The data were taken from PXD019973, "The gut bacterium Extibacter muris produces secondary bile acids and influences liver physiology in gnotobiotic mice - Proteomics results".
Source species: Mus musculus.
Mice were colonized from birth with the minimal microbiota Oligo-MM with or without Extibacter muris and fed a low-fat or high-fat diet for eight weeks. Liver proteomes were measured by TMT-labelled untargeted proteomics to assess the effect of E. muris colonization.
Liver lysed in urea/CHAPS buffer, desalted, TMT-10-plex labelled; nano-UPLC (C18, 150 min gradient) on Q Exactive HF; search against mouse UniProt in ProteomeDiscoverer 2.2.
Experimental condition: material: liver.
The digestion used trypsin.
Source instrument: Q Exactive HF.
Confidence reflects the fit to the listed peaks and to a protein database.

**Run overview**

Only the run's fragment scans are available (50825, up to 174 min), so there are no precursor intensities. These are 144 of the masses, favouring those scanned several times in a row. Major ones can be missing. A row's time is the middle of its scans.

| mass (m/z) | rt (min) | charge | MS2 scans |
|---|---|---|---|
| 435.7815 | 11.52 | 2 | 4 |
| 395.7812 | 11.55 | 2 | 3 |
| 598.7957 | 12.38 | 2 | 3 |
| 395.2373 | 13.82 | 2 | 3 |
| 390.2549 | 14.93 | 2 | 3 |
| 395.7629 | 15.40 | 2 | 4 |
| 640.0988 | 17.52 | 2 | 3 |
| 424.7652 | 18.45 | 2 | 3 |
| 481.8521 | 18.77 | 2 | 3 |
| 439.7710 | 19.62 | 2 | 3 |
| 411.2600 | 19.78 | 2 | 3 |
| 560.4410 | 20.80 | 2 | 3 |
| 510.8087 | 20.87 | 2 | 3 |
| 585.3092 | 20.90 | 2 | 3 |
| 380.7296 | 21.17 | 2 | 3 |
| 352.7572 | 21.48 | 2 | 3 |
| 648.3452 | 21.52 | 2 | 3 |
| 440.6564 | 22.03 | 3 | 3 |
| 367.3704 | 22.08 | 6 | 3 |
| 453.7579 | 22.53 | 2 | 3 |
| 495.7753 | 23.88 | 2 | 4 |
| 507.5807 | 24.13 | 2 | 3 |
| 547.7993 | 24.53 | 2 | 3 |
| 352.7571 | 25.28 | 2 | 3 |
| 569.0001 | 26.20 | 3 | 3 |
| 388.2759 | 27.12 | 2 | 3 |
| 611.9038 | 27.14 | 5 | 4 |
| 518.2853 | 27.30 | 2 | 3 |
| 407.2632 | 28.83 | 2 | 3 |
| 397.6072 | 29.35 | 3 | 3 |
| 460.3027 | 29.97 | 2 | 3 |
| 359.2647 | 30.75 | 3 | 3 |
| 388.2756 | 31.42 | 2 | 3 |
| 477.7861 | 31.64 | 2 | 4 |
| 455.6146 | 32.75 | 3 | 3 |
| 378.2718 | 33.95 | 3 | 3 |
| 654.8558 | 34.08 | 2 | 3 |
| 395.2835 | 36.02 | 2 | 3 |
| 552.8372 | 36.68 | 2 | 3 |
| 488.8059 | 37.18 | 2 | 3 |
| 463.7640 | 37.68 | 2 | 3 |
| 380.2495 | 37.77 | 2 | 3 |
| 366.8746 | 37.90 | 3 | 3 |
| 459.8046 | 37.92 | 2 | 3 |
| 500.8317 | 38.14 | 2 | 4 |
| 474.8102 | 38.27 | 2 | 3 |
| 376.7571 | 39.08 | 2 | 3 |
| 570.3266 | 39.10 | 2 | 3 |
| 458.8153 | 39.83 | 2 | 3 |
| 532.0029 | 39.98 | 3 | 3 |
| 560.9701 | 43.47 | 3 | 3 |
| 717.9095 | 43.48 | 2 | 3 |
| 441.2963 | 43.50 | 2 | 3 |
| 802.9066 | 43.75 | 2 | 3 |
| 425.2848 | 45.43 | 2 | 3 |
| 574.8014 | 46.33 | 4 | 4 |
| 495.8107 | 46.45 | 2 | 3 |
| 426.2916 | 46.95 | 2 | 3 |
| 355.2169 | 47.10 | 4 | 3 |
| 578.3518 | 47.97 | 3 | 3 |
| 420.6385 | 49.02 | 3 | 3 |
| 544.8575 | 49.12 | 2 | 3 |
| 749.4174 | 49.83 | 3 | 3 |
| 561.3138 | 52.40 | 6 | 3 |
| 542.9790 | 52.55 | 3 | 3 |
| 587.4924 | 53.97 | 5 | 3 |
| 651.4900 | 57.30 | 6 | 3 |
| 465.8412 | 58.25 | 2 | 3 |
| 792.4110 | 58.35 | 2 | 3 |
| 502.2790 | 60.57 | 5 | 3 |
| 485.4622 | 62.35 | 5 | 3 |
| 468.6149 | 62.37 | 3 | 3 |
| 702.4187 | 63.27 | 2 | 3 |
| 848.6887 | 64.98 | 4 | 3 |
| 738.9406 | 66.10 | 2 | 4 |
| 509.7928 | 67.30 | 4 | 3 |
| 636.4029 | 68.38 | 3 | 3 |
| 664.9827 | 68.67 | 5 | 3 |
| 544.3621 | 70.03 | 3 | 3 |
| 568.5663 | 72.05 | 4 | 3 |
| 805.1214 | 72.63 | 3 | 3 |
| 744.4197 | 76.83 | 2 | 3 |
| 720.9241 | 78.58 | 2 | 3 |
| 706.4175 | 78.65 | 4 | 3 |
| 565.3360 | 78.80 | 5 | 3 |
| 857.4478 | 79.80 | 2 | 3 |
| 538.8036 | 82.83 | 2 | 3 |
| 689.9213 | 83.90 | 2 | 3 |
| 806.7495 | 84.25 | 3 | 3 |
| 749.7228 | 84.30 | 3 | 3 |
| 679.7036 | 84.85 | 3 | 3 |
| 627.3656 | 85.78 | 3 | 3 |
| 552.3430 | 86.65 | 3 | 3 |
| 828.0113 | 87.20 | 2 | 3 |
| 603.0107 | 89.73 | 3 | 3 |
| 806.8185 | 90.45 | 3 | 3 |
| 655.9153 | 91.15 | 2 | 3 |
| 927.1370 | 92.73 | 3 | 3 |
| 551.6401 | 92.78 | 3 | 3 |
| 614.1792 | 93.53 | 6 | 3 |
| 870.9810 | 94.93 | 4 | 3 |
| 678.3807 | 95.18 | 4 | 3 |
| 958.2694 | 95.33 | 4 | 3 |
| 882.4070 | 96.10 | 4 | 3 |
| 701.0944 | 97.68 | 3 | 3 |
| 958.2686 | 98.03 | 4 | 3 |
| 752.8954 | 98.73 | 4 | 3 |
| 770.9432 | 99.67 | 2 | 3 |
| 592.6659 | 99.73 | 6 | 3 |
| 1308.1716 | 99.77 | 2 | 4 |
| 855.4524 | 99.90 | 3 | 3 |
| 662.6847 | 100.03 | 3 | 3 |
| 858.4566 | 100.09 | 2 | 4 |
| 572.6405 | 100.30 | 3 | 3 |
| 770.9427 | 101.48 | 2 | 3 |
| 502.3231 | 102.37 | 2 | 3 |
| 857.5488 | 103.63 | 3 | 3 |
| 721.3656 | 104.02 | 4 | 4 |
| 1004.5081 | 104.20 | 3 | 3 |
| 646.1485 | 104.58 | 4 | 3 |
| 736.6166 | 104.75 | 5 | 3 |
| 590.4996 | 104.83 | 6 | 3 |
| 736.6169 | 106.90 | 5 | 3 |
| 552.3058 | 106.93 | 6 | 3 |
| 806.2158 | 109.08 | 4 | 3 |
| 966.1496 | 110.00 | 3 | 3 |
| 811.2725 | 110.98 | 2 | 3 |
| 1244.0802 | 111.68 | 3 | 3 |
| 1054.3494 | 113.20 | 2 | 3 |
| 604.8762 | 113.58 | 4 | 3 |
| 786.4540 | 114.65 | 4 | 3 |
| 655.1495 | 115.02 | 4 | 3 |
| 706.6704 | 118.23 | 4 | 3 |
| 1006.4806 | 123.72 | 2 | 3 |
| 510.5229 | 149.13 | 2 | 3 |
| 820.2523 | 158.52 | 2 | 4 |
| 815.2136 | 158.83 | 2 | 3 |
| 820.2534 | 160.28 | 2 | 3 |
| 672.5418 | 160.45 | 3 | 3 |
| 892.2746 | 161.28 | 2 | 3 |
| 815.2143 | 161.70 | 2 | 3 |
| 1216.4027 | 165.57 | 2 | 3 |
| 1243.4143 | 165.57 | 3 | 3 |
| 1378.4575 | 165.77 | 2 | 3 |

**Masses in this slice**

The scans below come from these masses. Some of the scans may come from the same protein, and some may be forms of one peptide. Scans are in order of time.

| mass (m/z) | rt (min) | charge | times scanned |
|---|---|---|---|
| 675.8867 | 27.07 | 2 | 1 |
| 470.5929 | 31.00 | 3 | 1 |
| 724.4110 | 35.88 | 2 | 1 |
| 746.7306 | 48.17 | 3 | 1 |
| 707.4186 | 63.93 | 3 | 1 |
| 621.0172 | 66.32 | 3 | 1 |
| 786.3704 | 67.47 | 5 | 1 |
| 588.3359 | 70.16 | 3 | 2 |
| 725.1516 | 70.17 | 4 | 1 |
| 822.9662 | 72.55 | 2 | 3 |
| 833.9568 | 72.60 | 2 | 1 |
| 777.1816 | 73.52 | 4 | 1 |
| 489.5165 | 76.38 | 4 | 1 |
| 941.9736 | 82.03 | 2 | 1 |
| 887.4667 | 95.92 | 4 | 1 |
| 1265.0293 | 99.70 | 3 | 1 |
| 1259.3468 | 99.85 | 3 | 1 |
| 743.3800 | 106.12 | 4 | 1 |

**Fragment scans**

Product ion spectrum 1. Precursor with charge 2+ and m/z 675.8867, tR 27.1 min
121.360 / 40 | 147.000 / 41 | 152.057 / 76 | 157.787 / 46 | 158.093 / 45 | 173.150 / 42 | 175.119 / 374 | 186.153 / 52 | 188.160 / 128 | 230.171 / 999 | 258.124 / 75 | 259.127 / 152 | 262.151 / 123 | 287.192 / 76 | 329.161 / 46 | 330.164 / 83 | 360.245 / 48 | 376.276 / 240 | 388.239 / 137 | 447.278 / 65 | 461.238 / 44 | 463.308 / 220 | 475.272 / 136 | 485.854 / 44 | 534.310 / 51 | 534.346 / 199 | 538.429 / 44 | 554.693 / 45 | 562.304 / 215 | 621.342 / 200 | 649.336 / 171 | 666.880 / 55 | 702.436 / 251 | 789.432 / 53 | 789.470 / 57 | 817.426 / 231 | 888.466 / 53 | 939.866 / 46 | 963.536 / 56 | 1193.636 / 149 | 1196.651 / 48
Candidate: (tmt)-GTSSSPAASK(tmt)
Assignment confidence: 99%
What each peak is:
ion	m/z
intact tag	230.171
b1	287.192
a2	360.245
y1	376.276
b2	388.239
a3	447.278
y2	463.308
b3	475.272
a4	534.310
y3	534.346
b4	562.304
a5	621.342
b5	649.336
precursor-H2O²⁺	666.880
y5	702.436
a7	789.432
y6	789.470
b7	817.426
b8	888.466
y8	963.536

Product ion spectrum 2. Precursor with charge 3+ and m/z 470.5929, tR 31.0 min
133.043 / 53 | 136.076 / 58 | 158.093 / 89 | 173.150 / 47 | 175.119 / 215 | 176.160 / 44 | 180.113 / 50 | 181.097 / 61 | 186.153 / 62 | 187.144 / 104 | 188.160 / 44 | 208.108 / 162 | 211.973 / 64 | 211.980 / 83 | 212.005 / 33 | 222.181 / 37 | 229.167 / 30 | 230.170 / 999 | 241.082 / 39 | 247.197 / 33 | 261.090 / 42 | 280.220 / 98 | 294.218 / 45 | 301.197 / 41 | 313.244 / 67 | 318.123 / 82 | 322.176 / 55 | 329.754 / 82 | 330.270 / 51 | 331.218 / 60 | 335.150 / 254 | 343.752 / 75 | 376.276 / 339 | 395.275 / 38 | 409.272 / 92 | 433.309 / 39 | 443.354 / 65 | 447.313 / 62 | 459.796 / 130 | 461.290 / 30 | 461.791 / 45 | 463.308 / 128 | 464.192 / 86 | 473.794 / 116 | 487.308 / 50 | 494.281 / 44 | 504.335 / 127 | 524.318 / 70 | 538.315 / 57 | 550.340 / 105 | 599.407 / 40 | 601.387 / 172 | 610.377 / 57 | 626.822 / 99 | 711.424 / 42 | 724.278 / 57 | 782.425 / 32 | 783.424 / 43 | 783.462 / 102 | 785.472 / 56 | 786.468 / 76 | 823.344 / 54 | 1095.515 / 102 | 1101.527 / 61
Candidate: (tmt)-K(tmt)VMEEC(cam)R
Assignment confidence: 99%
What each peak is:
ion	m/z
immonium C(cam)	133.043
y1-NH3	158.093
y1	175.119
intact tag	230.170
b1²⁺	294.218
y2-NH3	318.123
y2	335.150
b2²⁺	343.752
b3²⁺	409.272
y3	464.192
b4²⁺	473.794
b5²⁺	538.315
y5	724.278
y6	823.344

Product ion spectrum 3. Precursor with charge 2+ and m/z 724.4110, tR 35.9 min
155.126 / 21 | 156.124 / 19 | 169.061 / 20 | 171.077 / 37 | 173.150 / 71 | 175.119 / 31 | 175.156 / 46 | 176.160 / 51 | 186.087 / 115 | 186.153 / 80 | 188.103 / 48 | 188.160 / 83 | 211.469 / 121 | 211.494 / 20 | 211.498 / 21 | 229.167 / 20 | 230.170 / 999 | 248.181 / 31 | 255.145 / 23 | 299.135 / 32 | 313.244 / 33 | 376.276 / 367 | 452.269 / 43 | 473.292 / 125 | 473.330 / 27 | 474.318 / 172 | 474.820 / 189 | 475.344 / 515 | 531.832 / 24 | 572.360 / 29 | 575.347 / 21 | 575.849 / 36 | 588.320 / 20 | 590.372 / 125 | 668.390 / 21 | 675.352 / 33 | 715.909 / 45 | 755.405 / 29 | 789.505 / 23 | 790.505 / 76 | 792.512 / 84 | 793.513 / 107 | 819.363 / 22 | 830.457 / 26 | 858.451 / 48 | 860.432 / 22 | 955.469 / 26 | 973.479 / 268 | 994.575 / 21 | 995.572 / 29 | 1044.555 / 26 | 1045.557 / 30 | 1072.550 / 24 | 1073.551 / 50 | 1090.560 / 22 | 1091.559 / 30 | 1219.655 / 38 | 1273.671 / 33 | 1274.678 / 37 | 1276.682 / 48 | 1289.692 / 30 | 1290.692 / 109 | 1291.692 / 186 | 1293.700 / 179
Candidate: (ac)-AGQSDK(tmt)DVK(tmt)
Assignment confidence: 99%
What each peak is:
ion	m/z
b2	171.077
intact tag	230.170
b3	299.135
y1	376.276
y4²⁺	474.318
y4²⁺ M+1	474.820
y2	475.344
y5²⁺	531.832
y3-H2O	572.360
y6²⁺	575.347
internal DK(tmt)D	588.320
y3	590.372
internal SDK(tmt)D	675.352
a6	830.457
b6	858.451
b7-H2O	955.469
b7	973.479
a8	1044.555
a8 M+1	1045.557
b8	1072.550

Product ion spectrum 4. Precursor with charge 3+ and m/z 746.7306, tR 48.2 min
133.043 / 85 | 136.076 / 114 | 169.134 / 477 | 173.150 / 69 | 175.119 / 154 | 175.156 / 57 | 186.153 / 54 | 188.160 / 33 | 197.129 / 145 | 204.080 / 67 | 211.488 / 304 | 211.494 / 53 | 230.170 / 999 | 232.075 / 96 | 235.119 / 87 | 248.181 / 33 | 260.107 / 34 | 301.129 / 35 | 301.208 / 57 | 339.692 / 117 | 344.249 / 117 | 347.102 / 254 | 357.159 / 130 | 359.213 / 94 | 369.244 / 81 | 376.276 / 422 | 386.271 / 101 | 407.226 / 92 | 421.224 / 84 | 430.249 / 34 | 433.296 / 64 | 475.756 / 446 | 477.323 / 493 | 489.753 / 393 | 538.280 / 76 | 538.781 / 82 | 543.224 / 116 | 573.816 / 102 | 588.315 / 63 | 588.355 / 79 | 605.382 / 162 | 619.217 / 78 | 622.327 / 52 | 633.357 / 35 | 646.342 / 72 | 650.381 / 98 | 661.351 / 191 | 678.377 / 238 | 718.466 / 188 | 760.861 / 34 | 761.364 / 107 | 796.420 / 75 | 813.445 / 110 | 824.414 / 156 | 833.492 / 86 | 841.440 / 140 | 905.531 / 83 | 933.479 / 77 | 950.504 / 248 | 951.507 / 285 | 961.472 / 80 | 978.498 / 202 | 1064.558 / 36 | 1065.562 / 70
Candidate: (tmt)-RYEYHPVC(cam)ADLQTK(tmt)
Assignment confidence: 99%
What each peak is:
ion	m/z
immonium C(cam)	133.043
immonium Y	136.076
intact tag	230.170
b3²⁺	339.692
internal C(cam)AD	347.102
internal PVC(cam)	357.159
y1	376.276
b1	386.271
b4²⁺	421.224
y2	477.323
b5²⁺	489.753
b6²⁺	538.280
b6²⁺ M+1	538.781
internal PVC(cam)AD	543.224
y3-NH3	588.355
y3	605.382
y9-NH3²⁺	622.327
a3	650.381
b3-NH3	661.351
b3	678.377
y4	718.466
b10²⁺	760.861
a4	813.445
b4-NH3	824.414
y5	833.492
b4	841.440
a5	950.504
a5 M+1	951.507
b5-NH3	961.472
b5	978.498
y7	1064.558

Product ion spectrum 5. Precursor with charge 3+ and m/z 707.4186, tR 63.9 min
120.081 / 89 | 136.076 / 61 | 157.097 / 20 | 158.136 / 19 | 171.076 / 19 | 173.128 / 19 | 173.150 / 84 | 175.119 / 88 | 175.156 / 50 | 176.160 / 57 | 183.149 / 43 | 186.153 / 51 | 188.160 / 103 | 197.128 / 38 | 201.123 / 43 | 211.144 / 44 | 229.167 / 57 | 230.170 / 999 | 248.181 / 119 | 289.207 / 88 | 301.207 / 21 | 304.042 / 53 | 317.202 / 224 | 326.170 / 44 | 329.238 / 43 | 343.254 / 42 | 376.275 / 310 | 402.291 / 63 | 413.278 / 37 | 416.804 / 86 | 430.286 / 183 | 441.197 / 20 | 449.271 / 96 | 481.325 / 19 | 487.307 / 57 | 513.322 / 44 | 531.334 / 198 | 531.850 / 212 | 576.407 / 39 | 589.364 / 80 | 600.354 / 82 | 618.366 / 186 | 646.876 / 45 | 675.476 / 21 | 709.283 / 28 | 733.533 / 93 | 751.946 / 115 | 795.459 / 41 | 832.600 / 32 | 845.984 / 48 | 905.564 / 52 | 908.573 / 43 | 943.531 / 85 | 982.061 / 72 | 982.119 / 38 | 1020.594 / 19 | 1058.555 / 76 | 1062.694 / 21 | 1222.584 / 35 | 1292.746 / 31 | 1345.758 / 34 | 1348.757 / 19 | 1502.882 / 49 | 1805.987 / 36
Candidate: (tmt)-SLTSPLDDTEVK(tmt)K(tmt)
Assignment confidence: 99%
What each peak is:
ion	m/z
internal PL-CO	183.149
internal PL	211.144
intact tag	230.170
a1	289.207
b1	317.202
internal PLD	326.170
y1	376.275
a2	402.291
y3²⁺	416.804
b2	430.286
internal PLDD	441.197
y4²⁺	481.325
b3-H2O	513.322
b3	531.334
y5²⁺	531.850
y6²⁺	589.364
b4-H2O	600.354
b4	618.366
y7²⁺	646.876
y2	733.533
y9²⁺	751.946
y10²⁺	795.459
y3	832.600
y11²⁺	845.984
b7	943.531
b8	1058.555
y5	1062.694
y7	1292.746
y9	1502.882

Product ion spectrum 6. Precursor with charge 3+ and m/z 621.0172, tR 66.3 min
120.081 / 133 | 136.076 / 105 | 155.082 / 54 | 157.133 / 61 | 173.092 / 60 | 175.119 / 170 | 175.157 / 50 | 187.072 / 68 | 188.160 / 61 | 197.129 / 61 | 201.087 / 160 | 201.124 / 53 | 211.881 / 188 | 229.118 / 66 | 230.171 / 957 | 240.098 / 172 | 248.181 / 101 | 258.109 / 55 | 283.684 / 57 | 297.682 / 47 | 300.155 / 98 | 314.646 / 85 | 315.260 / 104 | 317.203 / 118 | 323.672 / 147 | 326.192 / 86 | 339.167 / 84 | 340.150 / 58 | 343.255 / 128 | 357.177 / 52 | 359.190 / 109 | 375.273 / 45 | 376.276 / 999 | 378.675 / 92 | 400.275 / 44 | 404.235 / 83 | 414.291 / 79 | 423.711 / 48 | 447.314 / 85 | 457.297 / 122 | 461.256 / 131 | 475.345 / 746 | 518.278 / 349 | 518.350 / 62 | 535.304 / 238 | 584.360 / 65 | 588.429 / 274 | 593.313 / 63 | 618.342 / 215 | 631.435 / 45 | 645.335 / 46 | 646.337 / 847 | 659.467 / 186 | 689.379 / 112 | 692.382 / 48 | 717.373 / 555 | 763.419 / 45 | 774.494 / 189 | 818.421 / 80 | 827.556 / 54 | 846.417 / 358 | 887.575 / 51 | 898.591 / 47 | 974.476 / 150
Candidate: (tmt)-SSGGQAEQLDALVK(tmt)
Assignment confidence: 99%
What each peak is:
ion	m/z
internal AE-CO	173.092
internal DA	187.072
internal AE	201.087
internal LD-CO	201.124
internal LD	229.118
intact tag	230.171
internal EQ-H2O	240.098
internal EQ	258.109
internal LDA	300.155
b1	317.203
internal QLD	357.177
y1	376.276
b2	404.235
b3	461.256
y2	475.345
b4	518.278
y3	588.429
a5	618.342
b5	646.337
y4	659.467
a6	689.379
y11-NH3²⁺	692.382
b6	717.373
y5	774.494
a7	818.421
b7	846.417
y6	887.575
b8	974.476

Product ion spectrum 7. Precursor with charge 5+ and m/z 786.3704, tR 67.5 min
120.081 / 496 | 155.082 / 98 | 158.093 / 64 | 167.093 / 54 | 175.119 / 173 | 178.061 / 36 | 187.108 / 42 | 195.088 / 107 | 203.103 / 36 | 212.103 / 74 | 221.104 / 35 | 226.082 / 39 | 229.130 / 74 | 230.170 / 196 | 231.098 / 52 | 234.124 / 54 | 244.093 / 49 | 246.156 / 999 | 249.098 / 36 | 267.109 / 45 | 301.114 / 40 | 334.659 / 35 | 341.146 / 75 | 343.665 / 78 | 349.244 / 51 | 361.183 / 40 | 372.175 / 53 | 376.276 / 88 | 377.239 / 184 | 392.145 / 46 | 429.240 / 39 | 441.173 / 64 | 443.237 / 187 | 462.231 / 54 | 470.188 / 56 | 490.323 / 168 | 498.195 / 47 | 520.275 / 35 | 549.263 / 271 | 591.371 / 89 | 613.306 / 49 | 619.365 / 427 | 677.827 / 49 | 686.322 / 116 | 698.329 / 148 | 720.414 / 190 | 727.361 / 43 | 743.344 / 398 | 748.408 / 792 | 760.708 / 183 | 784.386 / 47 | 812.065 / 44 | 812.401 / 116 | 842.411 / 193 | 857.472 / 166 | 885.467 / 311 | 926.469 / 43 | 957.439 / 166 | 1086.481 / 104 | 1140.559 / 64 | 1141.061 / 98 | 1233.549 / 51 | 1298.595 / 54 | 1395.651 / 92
Candidate: (tmt)-FLEEHPGGEEVLREQAGGDATENFEDVGHSTDAR
Assignment confidence: 99%
What each peak is:
ion	m/z
immonium F	120.081
internal PG	155.082
y1-NH3	158.093
internal GH-CO	167.093
y1	175.119
internal GH	195.088
internal TE-CO	203.103
internal PGG	212.103
internal EN-H2O	226.082
y2-NH3	229.130
intact tag	230.170
internal TE	231.098
internal EN	244.093
y2	246.156
internal EH-H2O	249.098
internal EH	267.109
internal AGGD	301.114
y6-H2O²⁺	334.659
internal PGGE	341.146
y6²⁺	343.665
a1	349.244
y3	361.183
y7²⁺	372.175
b1	377.239
internal FED	392.145
internal HSTD	441.173
b5²⁺	443.237
y4	462.231
internal PGGEE	470.188
b2	490.323
b7²⁺	520.275
y5	549.263
a3	591.371
b9²⁺	613.306
b3	619.365
b10²⁺	677.827
y6	686.322
a4	720.414
b11²⁺	727.361
y7	743.344
b4	748.408
b19³⁺	760.708
b20³⁺	784.386
y8	842.411
a5	857.472
b5	885.467
b14²⁺	926.469
y9	957.439
y10	1086.481
b19²⁺	1140.559
b19²⁺ M+1	1141.061
y11	1233.549

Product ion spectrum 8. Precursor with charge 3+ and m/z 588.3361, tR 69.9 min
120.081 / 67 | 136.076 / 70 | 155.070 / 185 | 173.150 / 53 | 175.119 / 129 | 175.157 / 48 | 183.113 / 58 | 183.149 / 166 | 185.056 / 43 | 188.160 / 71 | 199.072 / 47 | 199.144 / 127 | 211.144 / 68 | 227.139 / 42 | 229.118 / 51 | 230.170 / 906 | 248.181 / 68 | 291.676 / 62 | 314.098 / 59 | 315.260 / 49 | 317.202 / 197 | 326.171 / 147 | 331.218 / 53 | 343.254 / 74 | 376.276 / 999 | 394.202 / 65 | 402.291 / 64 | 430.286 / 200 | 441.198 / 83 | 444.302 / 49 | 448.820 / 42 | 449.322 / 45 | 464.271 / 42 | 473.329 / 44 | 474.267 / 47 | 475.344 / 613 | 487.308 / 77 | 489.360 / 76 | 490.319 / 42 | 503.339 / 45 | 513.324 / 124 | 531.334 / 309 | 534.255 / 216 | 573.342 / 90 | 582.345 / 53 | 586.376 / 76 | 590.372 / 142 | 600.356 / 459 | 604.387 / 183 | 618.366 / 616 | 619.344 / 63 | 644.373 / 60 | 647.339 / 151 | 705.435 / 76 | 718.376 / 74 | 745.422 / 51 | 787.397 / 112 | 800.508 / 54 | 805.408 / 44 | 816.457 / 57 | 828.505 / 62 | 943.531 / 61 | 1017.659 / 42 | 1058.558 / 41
Compared with scan 5, the neutral mass is about 357.25 Da lighter. Recurring here: that scan's b1, b2, b3, b4, b7, b8 and y1. Shifted by that mass: scan 5's y3 to 475.344 (y2 here), y5 to 705.435 (y4 here).
Candidate: (tmt)-SLTSPLDDTEVK(tmt)
Assignment confidence: 90%
What each peak is:
ion	m/z
internal PL-CO	183.149
internal PL	211.144
internal LD	229.118
intact tag	230.170
b1	317.202
internal PLD	326.171
y1	376.276
a2	402.291
b2	430.286
internal PLDD	441.198
y2	475.344
a3	503.339
b3-H2O	513.324
b3	531.334
y3-H2O	586.376
a4	590.372
b4-H2O	600.356
y3	604.387
b4	618.366
y4	705.435
a6	800.508
b6	828.505
b7	943.531
b8	1058.558
Likely also present: (tmt)-C(cam)SGIASAAATAVEVAR, charge 3, m/z 588.32; its peaks: y1 175.119, y4 474.267, b3 534.255, y6 644.373, b4 647.339, b5 718.376, y7 745.422, b6 805.408, y8 816.457

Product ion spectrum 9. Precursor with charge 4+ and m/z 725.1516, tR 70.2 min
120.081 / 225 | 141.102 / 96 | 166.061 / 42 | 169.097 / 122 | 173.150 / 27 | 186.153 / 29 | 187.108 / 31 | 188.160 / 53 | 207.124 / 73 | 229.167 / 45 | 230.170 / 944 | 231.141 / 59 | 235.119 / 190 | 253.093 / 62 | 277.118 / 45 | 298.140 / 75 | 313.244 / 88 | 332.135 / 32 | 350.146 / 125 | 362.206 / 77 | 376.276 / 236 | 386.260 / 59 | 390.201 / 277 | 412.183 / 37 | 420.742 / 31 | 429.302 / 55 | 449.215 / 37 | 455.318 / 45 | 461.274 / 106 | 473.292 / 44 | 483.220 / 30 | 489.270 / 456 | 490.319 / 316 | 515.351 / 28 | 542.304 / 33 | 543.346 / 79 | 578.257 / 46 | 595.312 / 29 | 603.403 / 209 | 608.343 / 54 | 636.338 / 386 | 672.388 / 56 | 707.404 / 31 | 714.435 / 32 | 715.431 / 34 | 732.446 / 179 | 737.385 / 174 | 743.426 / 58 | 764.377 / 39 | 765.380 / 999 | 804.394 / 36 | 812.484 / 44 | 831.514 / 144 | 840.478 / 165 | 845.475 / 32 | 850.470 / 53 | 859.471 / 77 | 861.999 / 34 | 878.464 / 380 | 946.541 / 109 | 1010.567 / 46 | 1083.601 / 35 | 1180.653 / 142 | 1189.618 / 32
Candidate: (tmt)-C(cam)VFELPAENAK(tmt)PHDVEINK(tmt)
Assignment confidence: 99%
What each peak is:
ion	m/z
immonium F	120.081
internal PA-CO	141.102
internal PA	169.097
internal PH-CO	207.124
intact tag	230.170
internal PH	235.119
internal HD	253.093
internal FE	277.118
internal PAE	298.140
internal PHD	350.146
a1	362.206
y1	376.276
b1	390.201
internal PAEN	412.183
internal AK(tmt)	429.302
internal PHDV	449.215
internal K(tmt)P	455.318
a2	461.274
y2-NH3	473.292
internal PAENA	483.220
b2	489.270
y2	490.319
y7²⁺	542.304
internal NAK(tmt)	543.346
internal PHDVE	578.257
y3	603.403
a3	608.343
b3	636.338
internal ENAK(tmt)	672.388
internal K(tmt)PHD	707.404
y4-H2O	714.435
y4	732.446
a4	737.385
b4	765.380
y5	831.514
internal PAENAK(tmt)	840.478
b11-H2O²⁺	850.470
b11²⁺	859.471
y11²⁺	861.999
b5	878.464
y6	946.541
y14²⁺	1010.567
y7	1083.601
y8	1180.653

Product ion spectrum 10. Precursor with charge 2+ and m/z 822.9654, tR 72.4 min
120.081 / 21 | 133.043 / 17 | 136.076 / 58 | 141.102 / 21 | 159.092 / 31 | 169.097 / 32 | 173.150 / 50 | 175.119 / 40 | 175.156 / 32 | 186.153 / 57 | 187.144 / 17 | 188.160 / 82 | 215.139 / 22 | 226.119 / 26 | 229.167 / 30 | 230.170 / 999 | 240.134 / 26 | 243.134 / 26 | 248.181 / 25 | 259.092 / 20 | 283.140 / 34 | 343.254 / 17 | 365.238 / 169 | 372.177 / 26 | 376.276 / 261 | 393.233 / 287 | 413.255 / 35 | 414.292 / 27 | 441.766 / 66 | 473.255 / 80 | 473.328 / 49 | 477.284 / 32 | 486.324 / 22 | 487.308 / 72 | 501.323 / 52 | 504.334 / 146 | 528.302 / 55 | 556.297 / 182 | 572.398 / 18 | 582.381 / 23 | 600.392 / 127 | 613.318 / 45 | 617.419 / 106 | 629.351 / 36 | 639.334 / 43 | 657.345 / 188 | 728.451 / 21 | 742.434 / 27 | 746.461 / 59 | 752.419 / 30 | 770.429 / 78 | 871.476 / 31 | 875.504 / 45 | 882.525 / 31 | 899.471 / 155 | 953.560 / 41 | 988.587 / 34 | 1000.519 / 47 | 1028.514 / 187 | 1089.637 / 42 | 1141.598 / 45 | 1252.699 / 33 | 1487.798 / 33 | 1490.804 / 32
Candidate: (tmt)-YYTLEEIQK(tmt)
Assignment confidence: 99%
What each peak is:
ion	m/z
immonium Y	136.076
internal TL-CO	187.144
internal TL	215.139
intact tag	230.170
internal LE	243.134
internal EE	259.092
a1	365.238
internal LEE	372.177
y1	376.276
b1	393.233
y2-H2O	486.324
y2-NH3	487.308
y2	504.334
a2	528.302
b2	556.297
y3-NH3	600.392
y3	617.419
a3	629.351
b3-H2O	639.334
b3	657.345
y4-H2O	728.451
a4	742.434
y4	746.461
b4-H2O	752.419
b4	770.429
a5	871.476
y5	875.504
b5	899.471
y6	988.587
a6	1000.519
b6	1028.514
y7	1089.637
b7	1141.598
y8	1252.699

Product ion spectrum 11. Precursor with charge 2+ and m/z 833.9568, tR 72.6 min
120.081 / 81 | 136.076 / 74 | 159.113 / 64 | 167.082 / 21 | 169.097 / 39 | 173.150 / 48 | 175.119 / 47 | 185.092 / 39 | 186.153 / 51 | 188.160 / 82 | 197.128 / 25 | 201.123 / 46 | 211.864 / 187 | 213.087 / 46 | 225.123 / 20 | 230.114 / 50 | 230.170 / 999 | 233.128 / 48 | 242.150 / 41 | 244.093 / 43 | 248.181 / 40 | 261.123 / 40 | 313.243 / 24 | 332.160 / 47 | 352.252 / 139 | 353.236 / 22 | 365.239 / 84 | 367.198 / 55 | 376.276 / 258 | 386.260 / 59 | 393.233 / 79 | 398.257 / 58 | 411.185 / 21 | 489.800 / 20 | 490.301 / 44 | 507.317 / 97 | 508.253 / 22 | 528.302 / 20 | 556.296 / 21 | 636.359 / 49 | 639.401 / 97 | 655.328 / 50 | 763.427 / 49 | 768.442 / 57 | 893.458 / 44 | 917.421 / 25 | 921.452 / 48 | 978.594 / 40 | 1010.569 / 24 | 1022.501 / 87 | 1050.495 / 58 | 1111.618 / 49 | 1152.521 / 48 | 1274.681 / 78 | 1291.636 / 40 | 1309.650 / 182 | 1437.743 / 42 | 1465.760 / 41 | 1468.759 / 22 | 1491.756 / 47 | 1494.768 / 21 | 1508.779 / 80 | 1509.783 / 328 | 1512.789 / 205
Compared with scan 10, the neutral mass is about 21.98 Da heavier. Shared peaks include scan 10's b1, b2 and y1. Moved by the same mass: that scan's b6 to 1050.495, y4 to 768.442, y6 to 1010.569, y7 to 1111.618, y8 to 1274.681.
Candidate: (tmt)-YYTLEEIQK(tmt) with a sodium ion in place of a proton (+21.982 Da) (unlocalised)
Assignment confidence: 90%
What each peak is:
ion	m/z
immonium Y	136.076
intact tag	230.170
a1	365.239
y1	376.276
b1	393.233
a2	528.302
b2	556.296
y4	768.442
y6	1010.569
a6	1022.501
b6	1050.495
y7	1111.618
y8	1274.681
b8	1291.636

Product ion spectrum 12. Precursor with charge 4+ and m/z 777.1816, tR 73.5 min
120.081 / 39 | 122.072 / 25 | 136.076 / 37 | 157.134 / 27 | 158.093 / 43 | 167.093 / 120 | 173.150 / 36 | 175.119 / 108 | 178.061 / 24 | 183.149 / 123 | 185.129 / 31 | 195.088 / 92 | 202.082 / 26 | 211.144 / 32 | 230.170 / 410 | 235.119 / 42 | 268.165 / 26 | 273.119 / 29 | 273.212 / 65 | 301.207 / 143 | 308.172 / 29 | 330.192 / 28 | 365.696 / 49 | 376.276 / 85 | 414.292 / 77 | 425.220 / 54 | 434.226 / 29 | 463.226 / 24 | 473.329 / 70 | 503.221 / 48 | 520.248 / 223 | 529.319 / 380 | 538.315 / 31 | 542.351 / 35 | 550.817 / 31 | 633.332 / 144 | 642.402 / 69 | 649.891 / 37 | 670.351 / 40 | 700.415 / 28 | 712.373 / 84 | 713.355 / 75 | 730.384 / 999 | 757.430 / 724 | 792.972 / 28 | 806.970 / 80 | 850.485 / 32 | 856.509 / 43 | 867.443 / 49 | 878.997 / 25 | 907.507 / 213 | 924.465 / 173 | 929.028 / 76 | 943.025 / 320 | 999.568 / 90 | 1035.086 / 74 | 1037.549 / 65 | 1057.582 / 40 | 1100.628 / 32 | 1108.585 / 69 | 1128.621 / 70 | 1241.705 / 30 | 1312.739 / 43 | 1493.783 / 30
Candidate: (tmt)-ALDLDPSK(tmt)TNVSGGAIALGHPLGGSGSR
Assignment confidence: 99%
What each peak is:
ion	m/z
internal AI-CO	157.134
y1-NH3	158.093
internal GH-CO	167.093
y1	175.119
internal PL-CO	183.149
internal AI	185.129
internal GH	195.088
internal SGG	202.082
internal PL	211.144
intact tag	230.170
internal HP	235.119
internal PLG	268.165
internal SGGA	273.119
a1	273.212
b1	301.207
internal LGH	308.172
y8²⁺	365.696
b2	414.292
y9-H2O²⁺	425.220
y9²⁺	434.226
y5	463.226
y6-NH3	503.221
y6	520.248
b3	529.319
internal PSK(tmt)	542.351
y7	633.332
b4	642.402
b8²⁺	649.891
b9²⁺	700.415
y8-H2O	712.373
y8-NH3	713.355
y8	730.384
b5	757.430
b11²⁺	806.970
b12²⁺	850.485
internal PSK(tmt)TNV	856.509
y9	867.443
b13²⁺	878.997
b14²⁺	907.507
y10	924.465
b15²⁺	943.025
b16²⁺	999.568
b17²⁺	1035.086
y11	1037.549
y12	1108.585
y17	1493.783

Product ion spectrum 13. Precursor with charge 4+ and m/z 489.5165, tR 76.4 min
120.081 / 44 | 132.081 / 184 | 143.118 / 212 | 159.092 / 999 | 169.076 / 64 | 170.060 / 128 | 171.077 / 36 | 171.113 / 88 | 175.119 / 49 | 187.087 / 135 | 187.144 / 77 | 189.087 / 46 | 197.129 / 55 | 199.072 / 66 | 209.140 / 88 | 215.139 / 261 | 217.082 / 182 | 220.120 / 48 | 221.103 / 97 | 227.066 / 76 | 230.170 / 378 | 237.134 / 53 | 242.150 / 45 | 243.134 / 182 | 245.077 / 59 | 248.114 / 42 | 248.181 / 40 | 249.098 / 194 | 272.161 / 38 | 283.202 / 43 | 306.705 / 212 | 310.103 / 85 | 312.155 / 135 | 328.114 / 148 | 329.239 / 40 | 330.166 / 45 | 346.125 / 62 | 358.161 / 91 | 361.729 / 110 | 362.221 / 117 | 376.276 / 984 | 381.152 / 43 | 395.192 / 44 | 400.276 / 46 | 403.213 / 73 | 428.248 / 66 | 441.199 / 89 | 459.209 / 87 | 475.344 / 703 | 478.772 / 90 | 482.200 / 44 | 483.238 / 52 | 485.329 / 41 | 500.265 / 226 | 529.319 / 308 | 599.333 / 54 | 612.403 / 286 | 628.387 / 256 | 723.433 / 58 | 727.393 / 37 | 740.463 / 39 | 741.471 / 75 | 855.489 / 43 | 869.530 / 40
Candidate: LEDTLWAGLTDQHVK(tmt)
Assignment confidence: 99%
What each peak is:
ion	m/z
internal GL-CO	143.118
immonium W	159.092
internal GL	171.113
internal DT-CO	189.087
internal DT-H2O	199.072
internal HV-CO	209.140
a2	215.139
internal DT	217.082
internal ED-H2O	227.066
intact tag	230.170
internal HV	237.134
internal AGL	242.150
b2	243.134
internal ED	245.077
internal GLT	272.161
y3²⁺	306.705
internal EDT-H2O	328.114
a3	330.166
internal EDT	346.125
b3	358.161
y4-NH3²⁺	362.221
y1	376.276
internal DQH	381.152
y5²⁺	428.248
b4-H2O	441.199
b4	459.209
y2	475.344
y6²⁺	478.772
internal TDQH	482.200
y3	612.403
y4-NH3	723.433
y4	740.463
y5	855.489

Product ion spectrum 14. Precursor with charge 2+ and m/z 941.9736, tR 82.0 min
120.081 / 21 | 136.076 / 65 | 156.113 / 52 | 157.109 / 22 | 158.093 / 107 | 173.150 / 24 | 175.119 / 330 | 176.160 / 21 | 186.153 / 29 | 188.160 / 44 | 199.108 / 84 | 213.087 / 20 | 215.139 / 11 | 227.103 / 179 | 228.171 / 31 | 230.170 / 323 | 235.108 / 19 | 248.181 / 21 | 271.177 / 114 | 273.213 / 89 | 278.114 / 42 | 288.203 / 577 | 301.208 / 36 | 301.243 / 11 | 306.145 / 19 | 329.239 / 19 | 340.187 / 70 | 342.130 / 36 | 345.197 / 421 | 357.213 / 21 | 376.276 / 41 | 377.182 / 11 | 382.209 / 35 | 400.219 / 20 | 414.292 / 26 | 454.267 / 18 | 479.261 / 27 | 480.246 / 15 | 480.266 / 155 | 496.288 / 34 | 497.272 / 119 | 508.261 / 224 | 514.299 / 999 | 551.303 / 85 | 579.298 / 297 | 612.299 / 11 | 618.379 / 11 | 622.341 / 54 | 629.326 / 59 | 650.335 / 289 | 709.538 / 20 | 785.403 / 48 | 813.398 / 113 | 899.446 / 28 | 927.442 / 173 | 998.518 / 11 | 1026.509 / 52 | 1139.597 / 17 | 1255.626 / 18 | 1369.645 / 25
Candidate: (tmt)-DYAAYNVLDDPELR
Assignment confidence: 99%
What each peak is:
ion	m/z
immonium Y	136.076
y1-H2O	157.109
y1-NH3	158.093
y1	175.119
internal PE-CO	199.108
internal DP	213.087
internal PE	227.103
intact tag	230.170
internal YA	235.108
y2-NH3	271.177
internal YN	278.114
y2	288.203
internal YAA	306.145
internal PEL	340.187
internal DPE	342.130
b1	345.197
internal YNV	377.182
y3-NH3	400.219
a2	480.266
y4-H2O	496.288
y4-NH3	497.272
b2	508.261
y4	514.299
a3	551.303
b3	579.298
y5-NH3	612.299
a4	622.341
y5	629.326
b4	650.335
a5	785.403
b5	813.398
a6	899.446
b6	927.442
a7	998.518
b7	1026.509
b8	1139.597
b10	1369.645

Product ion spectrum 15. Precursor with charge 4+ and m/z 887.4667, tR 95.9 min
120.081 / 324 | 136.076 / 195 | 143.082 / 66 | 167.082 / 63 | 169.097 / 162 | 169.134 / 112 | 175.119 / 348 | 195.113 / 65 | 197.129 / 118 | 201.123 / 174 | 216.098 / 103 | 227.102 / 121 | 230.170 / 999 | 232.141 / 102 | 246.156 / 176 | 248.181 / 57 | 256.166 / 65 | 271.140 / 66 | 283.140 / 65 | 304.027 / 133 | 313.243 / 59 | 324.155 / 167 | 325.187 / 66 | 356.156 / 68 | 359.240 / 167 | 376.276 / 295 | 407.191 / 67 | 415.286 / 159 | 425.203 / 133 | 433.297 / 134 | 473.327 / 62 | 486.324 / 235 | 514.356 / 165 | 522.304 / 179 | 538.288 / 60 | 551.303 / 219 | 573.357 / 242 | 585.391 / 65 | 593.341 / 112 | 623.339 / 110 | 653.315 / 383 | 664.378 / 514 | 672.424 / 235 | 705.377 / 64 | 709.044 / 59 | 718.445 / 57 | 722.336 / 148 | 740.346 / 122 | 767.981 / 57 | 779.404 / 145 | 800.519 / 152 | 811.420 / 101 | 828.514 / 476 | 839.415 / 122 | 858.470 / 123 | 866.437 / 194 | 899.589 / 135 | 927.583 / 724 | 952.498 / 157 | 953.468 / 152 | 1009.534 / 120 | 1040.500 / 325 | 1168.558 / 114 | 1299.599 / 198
Candidate: AALSAGK(tmt)VPPETIDSVIVGNVMQSSSDAAYLAR
Assignment confidence: 90%
What each peak is:
ion	m/z
immonium Y	136.076
b2	143.082
y1	175.119
internal SAG	216.098
intact tag	230.170
y2	246.156
b3	256.166
internal VGN	271.140
internal PPE	324.155
b4-H2O	325.187
y3	359.240
internal PPET	425.203
internal AGK(tmt)	486.324
internal GK(tmt)V	514.356
y4	522.304
internal PPETI	538.288
internal SAGK(tmt)	573.357
internal AGK(tmt)V	585.391
y5	593.341
internal PPETID	653.315
y6	664.378
y7	779.404
a7	800.519
b7	828.514
y8	866.437
a8	899.589
b8	927.583
y9	953.468
y10	1040.500
y11	1168.558
y12	1299.599

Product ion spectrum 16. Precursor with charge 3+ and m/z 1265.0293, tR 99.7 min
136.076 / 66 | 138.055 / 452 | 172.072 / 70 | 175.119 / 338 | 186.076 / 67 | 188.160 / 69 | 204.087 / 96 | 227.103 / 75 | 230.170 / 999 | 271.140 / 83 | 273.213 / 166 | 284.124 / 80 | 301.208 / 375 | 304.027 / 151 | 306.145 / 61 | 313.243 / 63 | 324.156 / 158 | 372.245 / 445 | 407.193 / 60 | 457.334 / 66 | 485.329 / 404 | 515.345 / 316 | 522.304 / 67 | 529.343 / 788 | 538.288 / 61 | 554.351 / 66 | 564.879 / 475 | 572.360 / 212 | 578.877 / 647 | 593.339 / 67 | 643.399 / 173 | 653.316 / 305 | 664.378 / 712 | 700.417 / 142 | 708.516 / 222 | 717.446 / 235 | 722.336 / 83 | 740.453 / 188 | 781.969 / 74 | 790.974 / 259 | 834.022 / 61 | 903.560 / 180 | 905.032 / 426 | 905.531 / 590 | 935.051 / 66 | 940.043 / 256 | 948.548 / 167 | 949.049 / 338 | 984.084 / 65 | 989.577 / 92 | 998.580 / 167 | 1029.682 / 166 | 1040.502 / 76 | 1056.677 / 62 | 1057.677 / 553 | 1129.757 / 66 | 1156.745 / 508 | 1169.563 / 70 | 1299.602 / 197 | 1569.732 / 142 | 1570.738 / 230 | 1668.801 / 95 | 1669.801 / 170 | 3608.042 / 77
Candidate: (tmt)-AALSAGK(tmt)VPPETIDSVIVGNVM(ox)QSSSDAAYLAR selected as M+1
Assignment confidence: 75%
Alternatives: (tmt)-AALSAGK(tmt)VPPETIDSVIVGN(deam)VM(ox)QSSSDAAYLAR (prob. 5%); (tmt)-AALSAGK(tmt)VPPETIDSVIVGNVM(ox)Q(deam)SSSDAAYLAR (prob. 5%)
What each peak is, taking the likeliest candidate:
ion	m/z
immonium Y	136.076
internal GN	172.072
y1	175.119
internal PE	227.103
intact tag	230.170
internal VGN	271.140
a1	273.213
b1	301.208
internal AAY	306.145
internal PPE	324.156
b2	372.245
a3	457.334
b3	485.329
y4	522.304
b7²⁺	529.343
internal PPETI	538.288
b4-H2O	554.351
b4	572.360
b8²⁺	578.877
y5	593.339
b5	643.399
internal PPETID	653.316
y6	664.378
b6	700.417
b11²⁺	740.453
b12-H2O²⁺	781.969
b12²⁺	790.974
b14²⁺	905.032
b14²⁺ M+1	905.531
b15²⁺	948.548
b15²⁺ M+1	949.049
a7	1029.682
y10	1040.502
b7	1057.677
b8	1156.745

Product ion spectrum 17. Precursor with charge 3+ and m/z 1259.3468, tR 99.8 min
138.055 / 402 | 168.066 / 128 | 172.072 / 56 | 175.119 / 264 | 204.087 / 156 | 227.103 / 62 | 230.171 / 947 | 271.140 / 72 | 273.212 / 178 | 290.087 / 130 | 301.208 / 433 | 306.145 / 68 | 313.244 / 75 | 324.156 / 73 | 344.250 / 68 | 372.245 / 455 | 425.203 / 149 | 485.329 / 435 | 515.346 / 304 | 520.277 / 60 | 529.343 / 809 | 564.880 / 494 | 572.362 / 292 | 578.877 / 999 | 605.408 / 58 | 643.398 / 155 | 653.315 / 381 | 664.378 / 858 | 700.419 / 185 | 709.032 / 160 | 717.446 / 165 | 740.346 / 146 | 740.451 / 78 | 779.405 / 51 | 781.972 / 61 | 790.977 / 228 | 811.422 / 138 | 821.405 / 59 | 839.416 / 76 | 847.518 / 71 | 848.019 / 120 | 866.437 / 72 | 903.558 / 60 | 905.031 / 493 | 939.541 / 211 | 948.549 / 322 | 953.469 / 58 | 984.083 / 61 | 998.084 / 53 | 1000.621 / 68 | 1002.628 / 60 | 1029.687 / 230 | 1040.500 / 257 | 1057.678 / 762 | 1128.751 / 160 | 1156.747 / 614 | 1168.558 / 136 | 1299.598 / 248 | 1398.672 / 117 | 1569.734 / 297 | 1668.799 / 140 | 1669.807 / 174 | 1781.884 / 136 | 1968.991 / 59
Against scan 15, the neutral mass is about 229.18 Da heavier. The peaks in common include scan 15's y1, y6, y7, y8, y9, y10, y11 and y12. Moved by the same mass: that scan's b7 to 1057.678, b8 to 1156.747.
Candidate: (tmt)-AALSAGK(tmt)VPPETIDSVIVGNVMQSSSDAAYLAR
Assignment confidence: 99%
What each peak is:
ion	m/z
internal GN	172.072
y1	175.119
internal PE	227.103
intact tag	230.171
internal VGN	271.140
a1	273.212
b1	301.208
internal AAY	306.145
internal PPE	324.156
a2	344.250
b2	372.245
internal PPET	425.203
b3	485.329
b7²⁺	529.343
b4	572.362
b8²⁺	578.877
b5	643.398
internal PPETID	653.315
y6	664.378
b6	700.419
b11²⁺	740.451
y7	779.405
b12-H2O²⁺	781.972
b12²⁺	790.977
b13²⁺	847.518
b13²⁺ M+1	848.019
y8	866.437
b14²⁺	905.031
b15-H2O²⁺	939.541
b15²⁺	948.549
y9	953.469
b16²⁺	998.084
a7	1029.687
y10	1040.500
b7	1057.678
a8	1128.751
b8	1156.747
y11	1168.558
y12	1299.598
y13	1398.672
y15	1569.734
y16	1668.799
y16 M+1	1669.807
y17	1781.884

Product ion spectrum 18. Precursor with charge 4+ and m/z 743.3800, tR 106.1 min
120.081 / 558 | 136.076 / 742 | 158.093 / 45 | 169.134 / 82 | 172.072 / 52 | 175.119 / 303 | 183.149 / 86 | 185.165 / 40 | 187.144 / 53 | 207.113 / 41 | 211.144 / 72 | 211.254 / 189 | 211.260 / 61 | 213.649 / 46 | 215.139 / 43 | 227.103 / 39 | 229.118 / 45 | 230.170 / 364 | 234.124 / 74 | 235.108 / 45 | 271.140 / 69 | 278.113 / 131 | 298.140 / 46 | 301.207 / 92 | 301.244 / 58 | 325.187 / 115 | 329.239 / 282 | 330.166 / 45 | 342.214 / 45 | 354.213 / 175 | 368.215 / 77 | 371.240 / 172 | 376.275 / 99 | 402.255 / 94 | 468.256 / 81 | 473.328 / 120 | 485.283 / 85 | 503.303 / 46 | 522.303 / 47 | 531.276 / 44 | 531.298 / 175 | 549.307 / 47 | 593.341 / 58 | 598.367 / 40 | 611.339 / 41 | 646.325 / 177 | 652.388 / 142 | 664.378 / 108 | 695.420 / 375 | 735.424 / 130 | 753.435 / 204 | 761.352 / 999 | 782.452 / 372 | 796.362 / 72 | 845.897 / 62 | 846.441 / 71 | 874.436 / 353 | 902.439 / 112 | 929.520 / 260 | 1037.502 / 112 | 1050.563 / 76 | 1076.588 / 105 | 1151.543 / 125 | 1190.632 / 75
Candidate: (tmt)-VPPETIDSVIVGNVMQSSSDAAYLAR plus a sodium ion in place of a proton (+21.982 Da), site not determined
Assignment confidence: 40%
What each peak is:
ion	m/z
immonium Y	136.076
y1-NH3	158.093
y1	175.119
intact tag	230.170
internal VGN	271.140
a1	301.244
b1	329.239
internal TID	330.166
y3-NH3	342.214
y4	522.303
y5	593.341
b4	652.388
y6	664.378
b5-H2O	735.424
b5	753.435
y15²⁺	796.362
y16²⁺	845.897
y17²⁺	902.439
b8-H2O	1050.563

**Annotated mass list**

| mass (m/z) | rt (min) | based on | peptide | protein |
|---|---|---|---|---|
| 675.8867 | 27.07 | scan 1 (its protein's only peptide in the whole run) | (tmt)-GTSSSPAASK(tmt) | Dtx3l (rests on one peptide) |
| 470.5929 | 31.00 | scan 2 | (tmt)-K(tmt)VMEEC(cam)R | Vapb |
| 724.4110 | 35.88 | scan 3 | (ac)-AGQSDK(tmt)DVK(tmt) | Cyb5a |
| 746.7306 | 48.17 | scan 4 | (tmt)-RYEYHPVC(cam)ADLQTK(tmt) | Chchd3 |
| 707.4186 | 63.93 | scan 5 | (tmt)-SLTSPLDDTEVK(tmt)K(tmt) | Vapb |
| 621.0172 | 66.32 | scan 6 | (tmt)-SSGGQAEQLDALVK(tmt) | Glrx5 |
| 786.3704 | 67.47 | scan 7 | (tmt)-FLEEHPGGEEVLREQAGGDATENFEDVGHSTDAR | Cyb5a |
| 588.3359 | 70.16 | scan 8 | (tmt)-SLTSPLDDTEVK(tmt) | Vapb |
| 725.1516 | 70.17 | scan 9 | (tmt)-C(cam)VFELPAENAK(tmt)PHDVEINK(tmt) | Vapb |
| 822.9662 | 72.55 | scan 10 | (tmt)-YYTLEEIQK(tmt) | Cyb5a |
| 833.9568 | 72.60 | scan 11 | (tmt)-YYTLEEIQK(tmt) with a sodium ion in place of a proton (+21.982 Da); the site is not settled | Cyb5a |
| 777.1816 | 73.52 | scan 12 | (tmt)-ALDLDPSK(tmt)TNVSGGAIALGHPLGGSGSR | Acaa2 |
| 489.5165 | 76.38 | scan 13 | LEDTLWAGLTDQHVK(tmt) | Acaa2 |
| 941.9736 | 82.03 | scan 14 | (tmt)-DYAAYNVLDDPELR | Glrx5 |
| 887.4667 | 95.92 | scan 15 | AALSAGK(tmt)VPPETIDSVIVGNVMQSSSDAAYLAR | Acaa2 |
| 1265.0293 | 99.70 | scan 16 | (tmt)-AALSAGK(tmt)VPPETIDSVIVGNVM(ox)QSSSDAAYLAR selected as M+1 (uncertain) | Acaa2 |
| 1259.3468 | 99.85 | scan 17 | (tmt)-AALSAGK(tmt)VPPETIDSVIVGNVMQSSSDAAYLAR | Acaa2 |
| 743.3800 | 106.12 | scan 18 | (tmt)-VPPETIDSVIVGNVMQSSSDAAYLAR with a sodium ion in place of a proton (+21.982 Da) (unlocalised) (only a guess) | Acaa2, if the peptide is right |

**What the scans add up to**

- Scans 2, 5, 8 and 9: 4 peptides of Vesicle-associated membrane protein-associated protein B (Vapb, Q9QY76). These scans cover residues 121-139 and 156-174 of its 243 residues.
- Scans 3, 7, 10 and 11: 3 peptides of Cytochrome b5 (Cyb5a, P56395). These scans cover residues 2-19 and 40-73 of its 134 residues.
- Scans 6 and 14: 2 peptides of Glutaredoxin-related protein 5, mitochondrial (Glrx5, Q80Y14). These scans cover residues 33-46 and 80-93 of its 152 residues.
- Scans 12, 13, 15, 16 and 17: 3 peptides of 3-ketoacyl-CoA thiolase, mitochondrial (Acaa2, Q8BWT1). These scans cover residues 39-71, 144-158 and 333-360 of its 397 residues. Scan 18 may belong here too.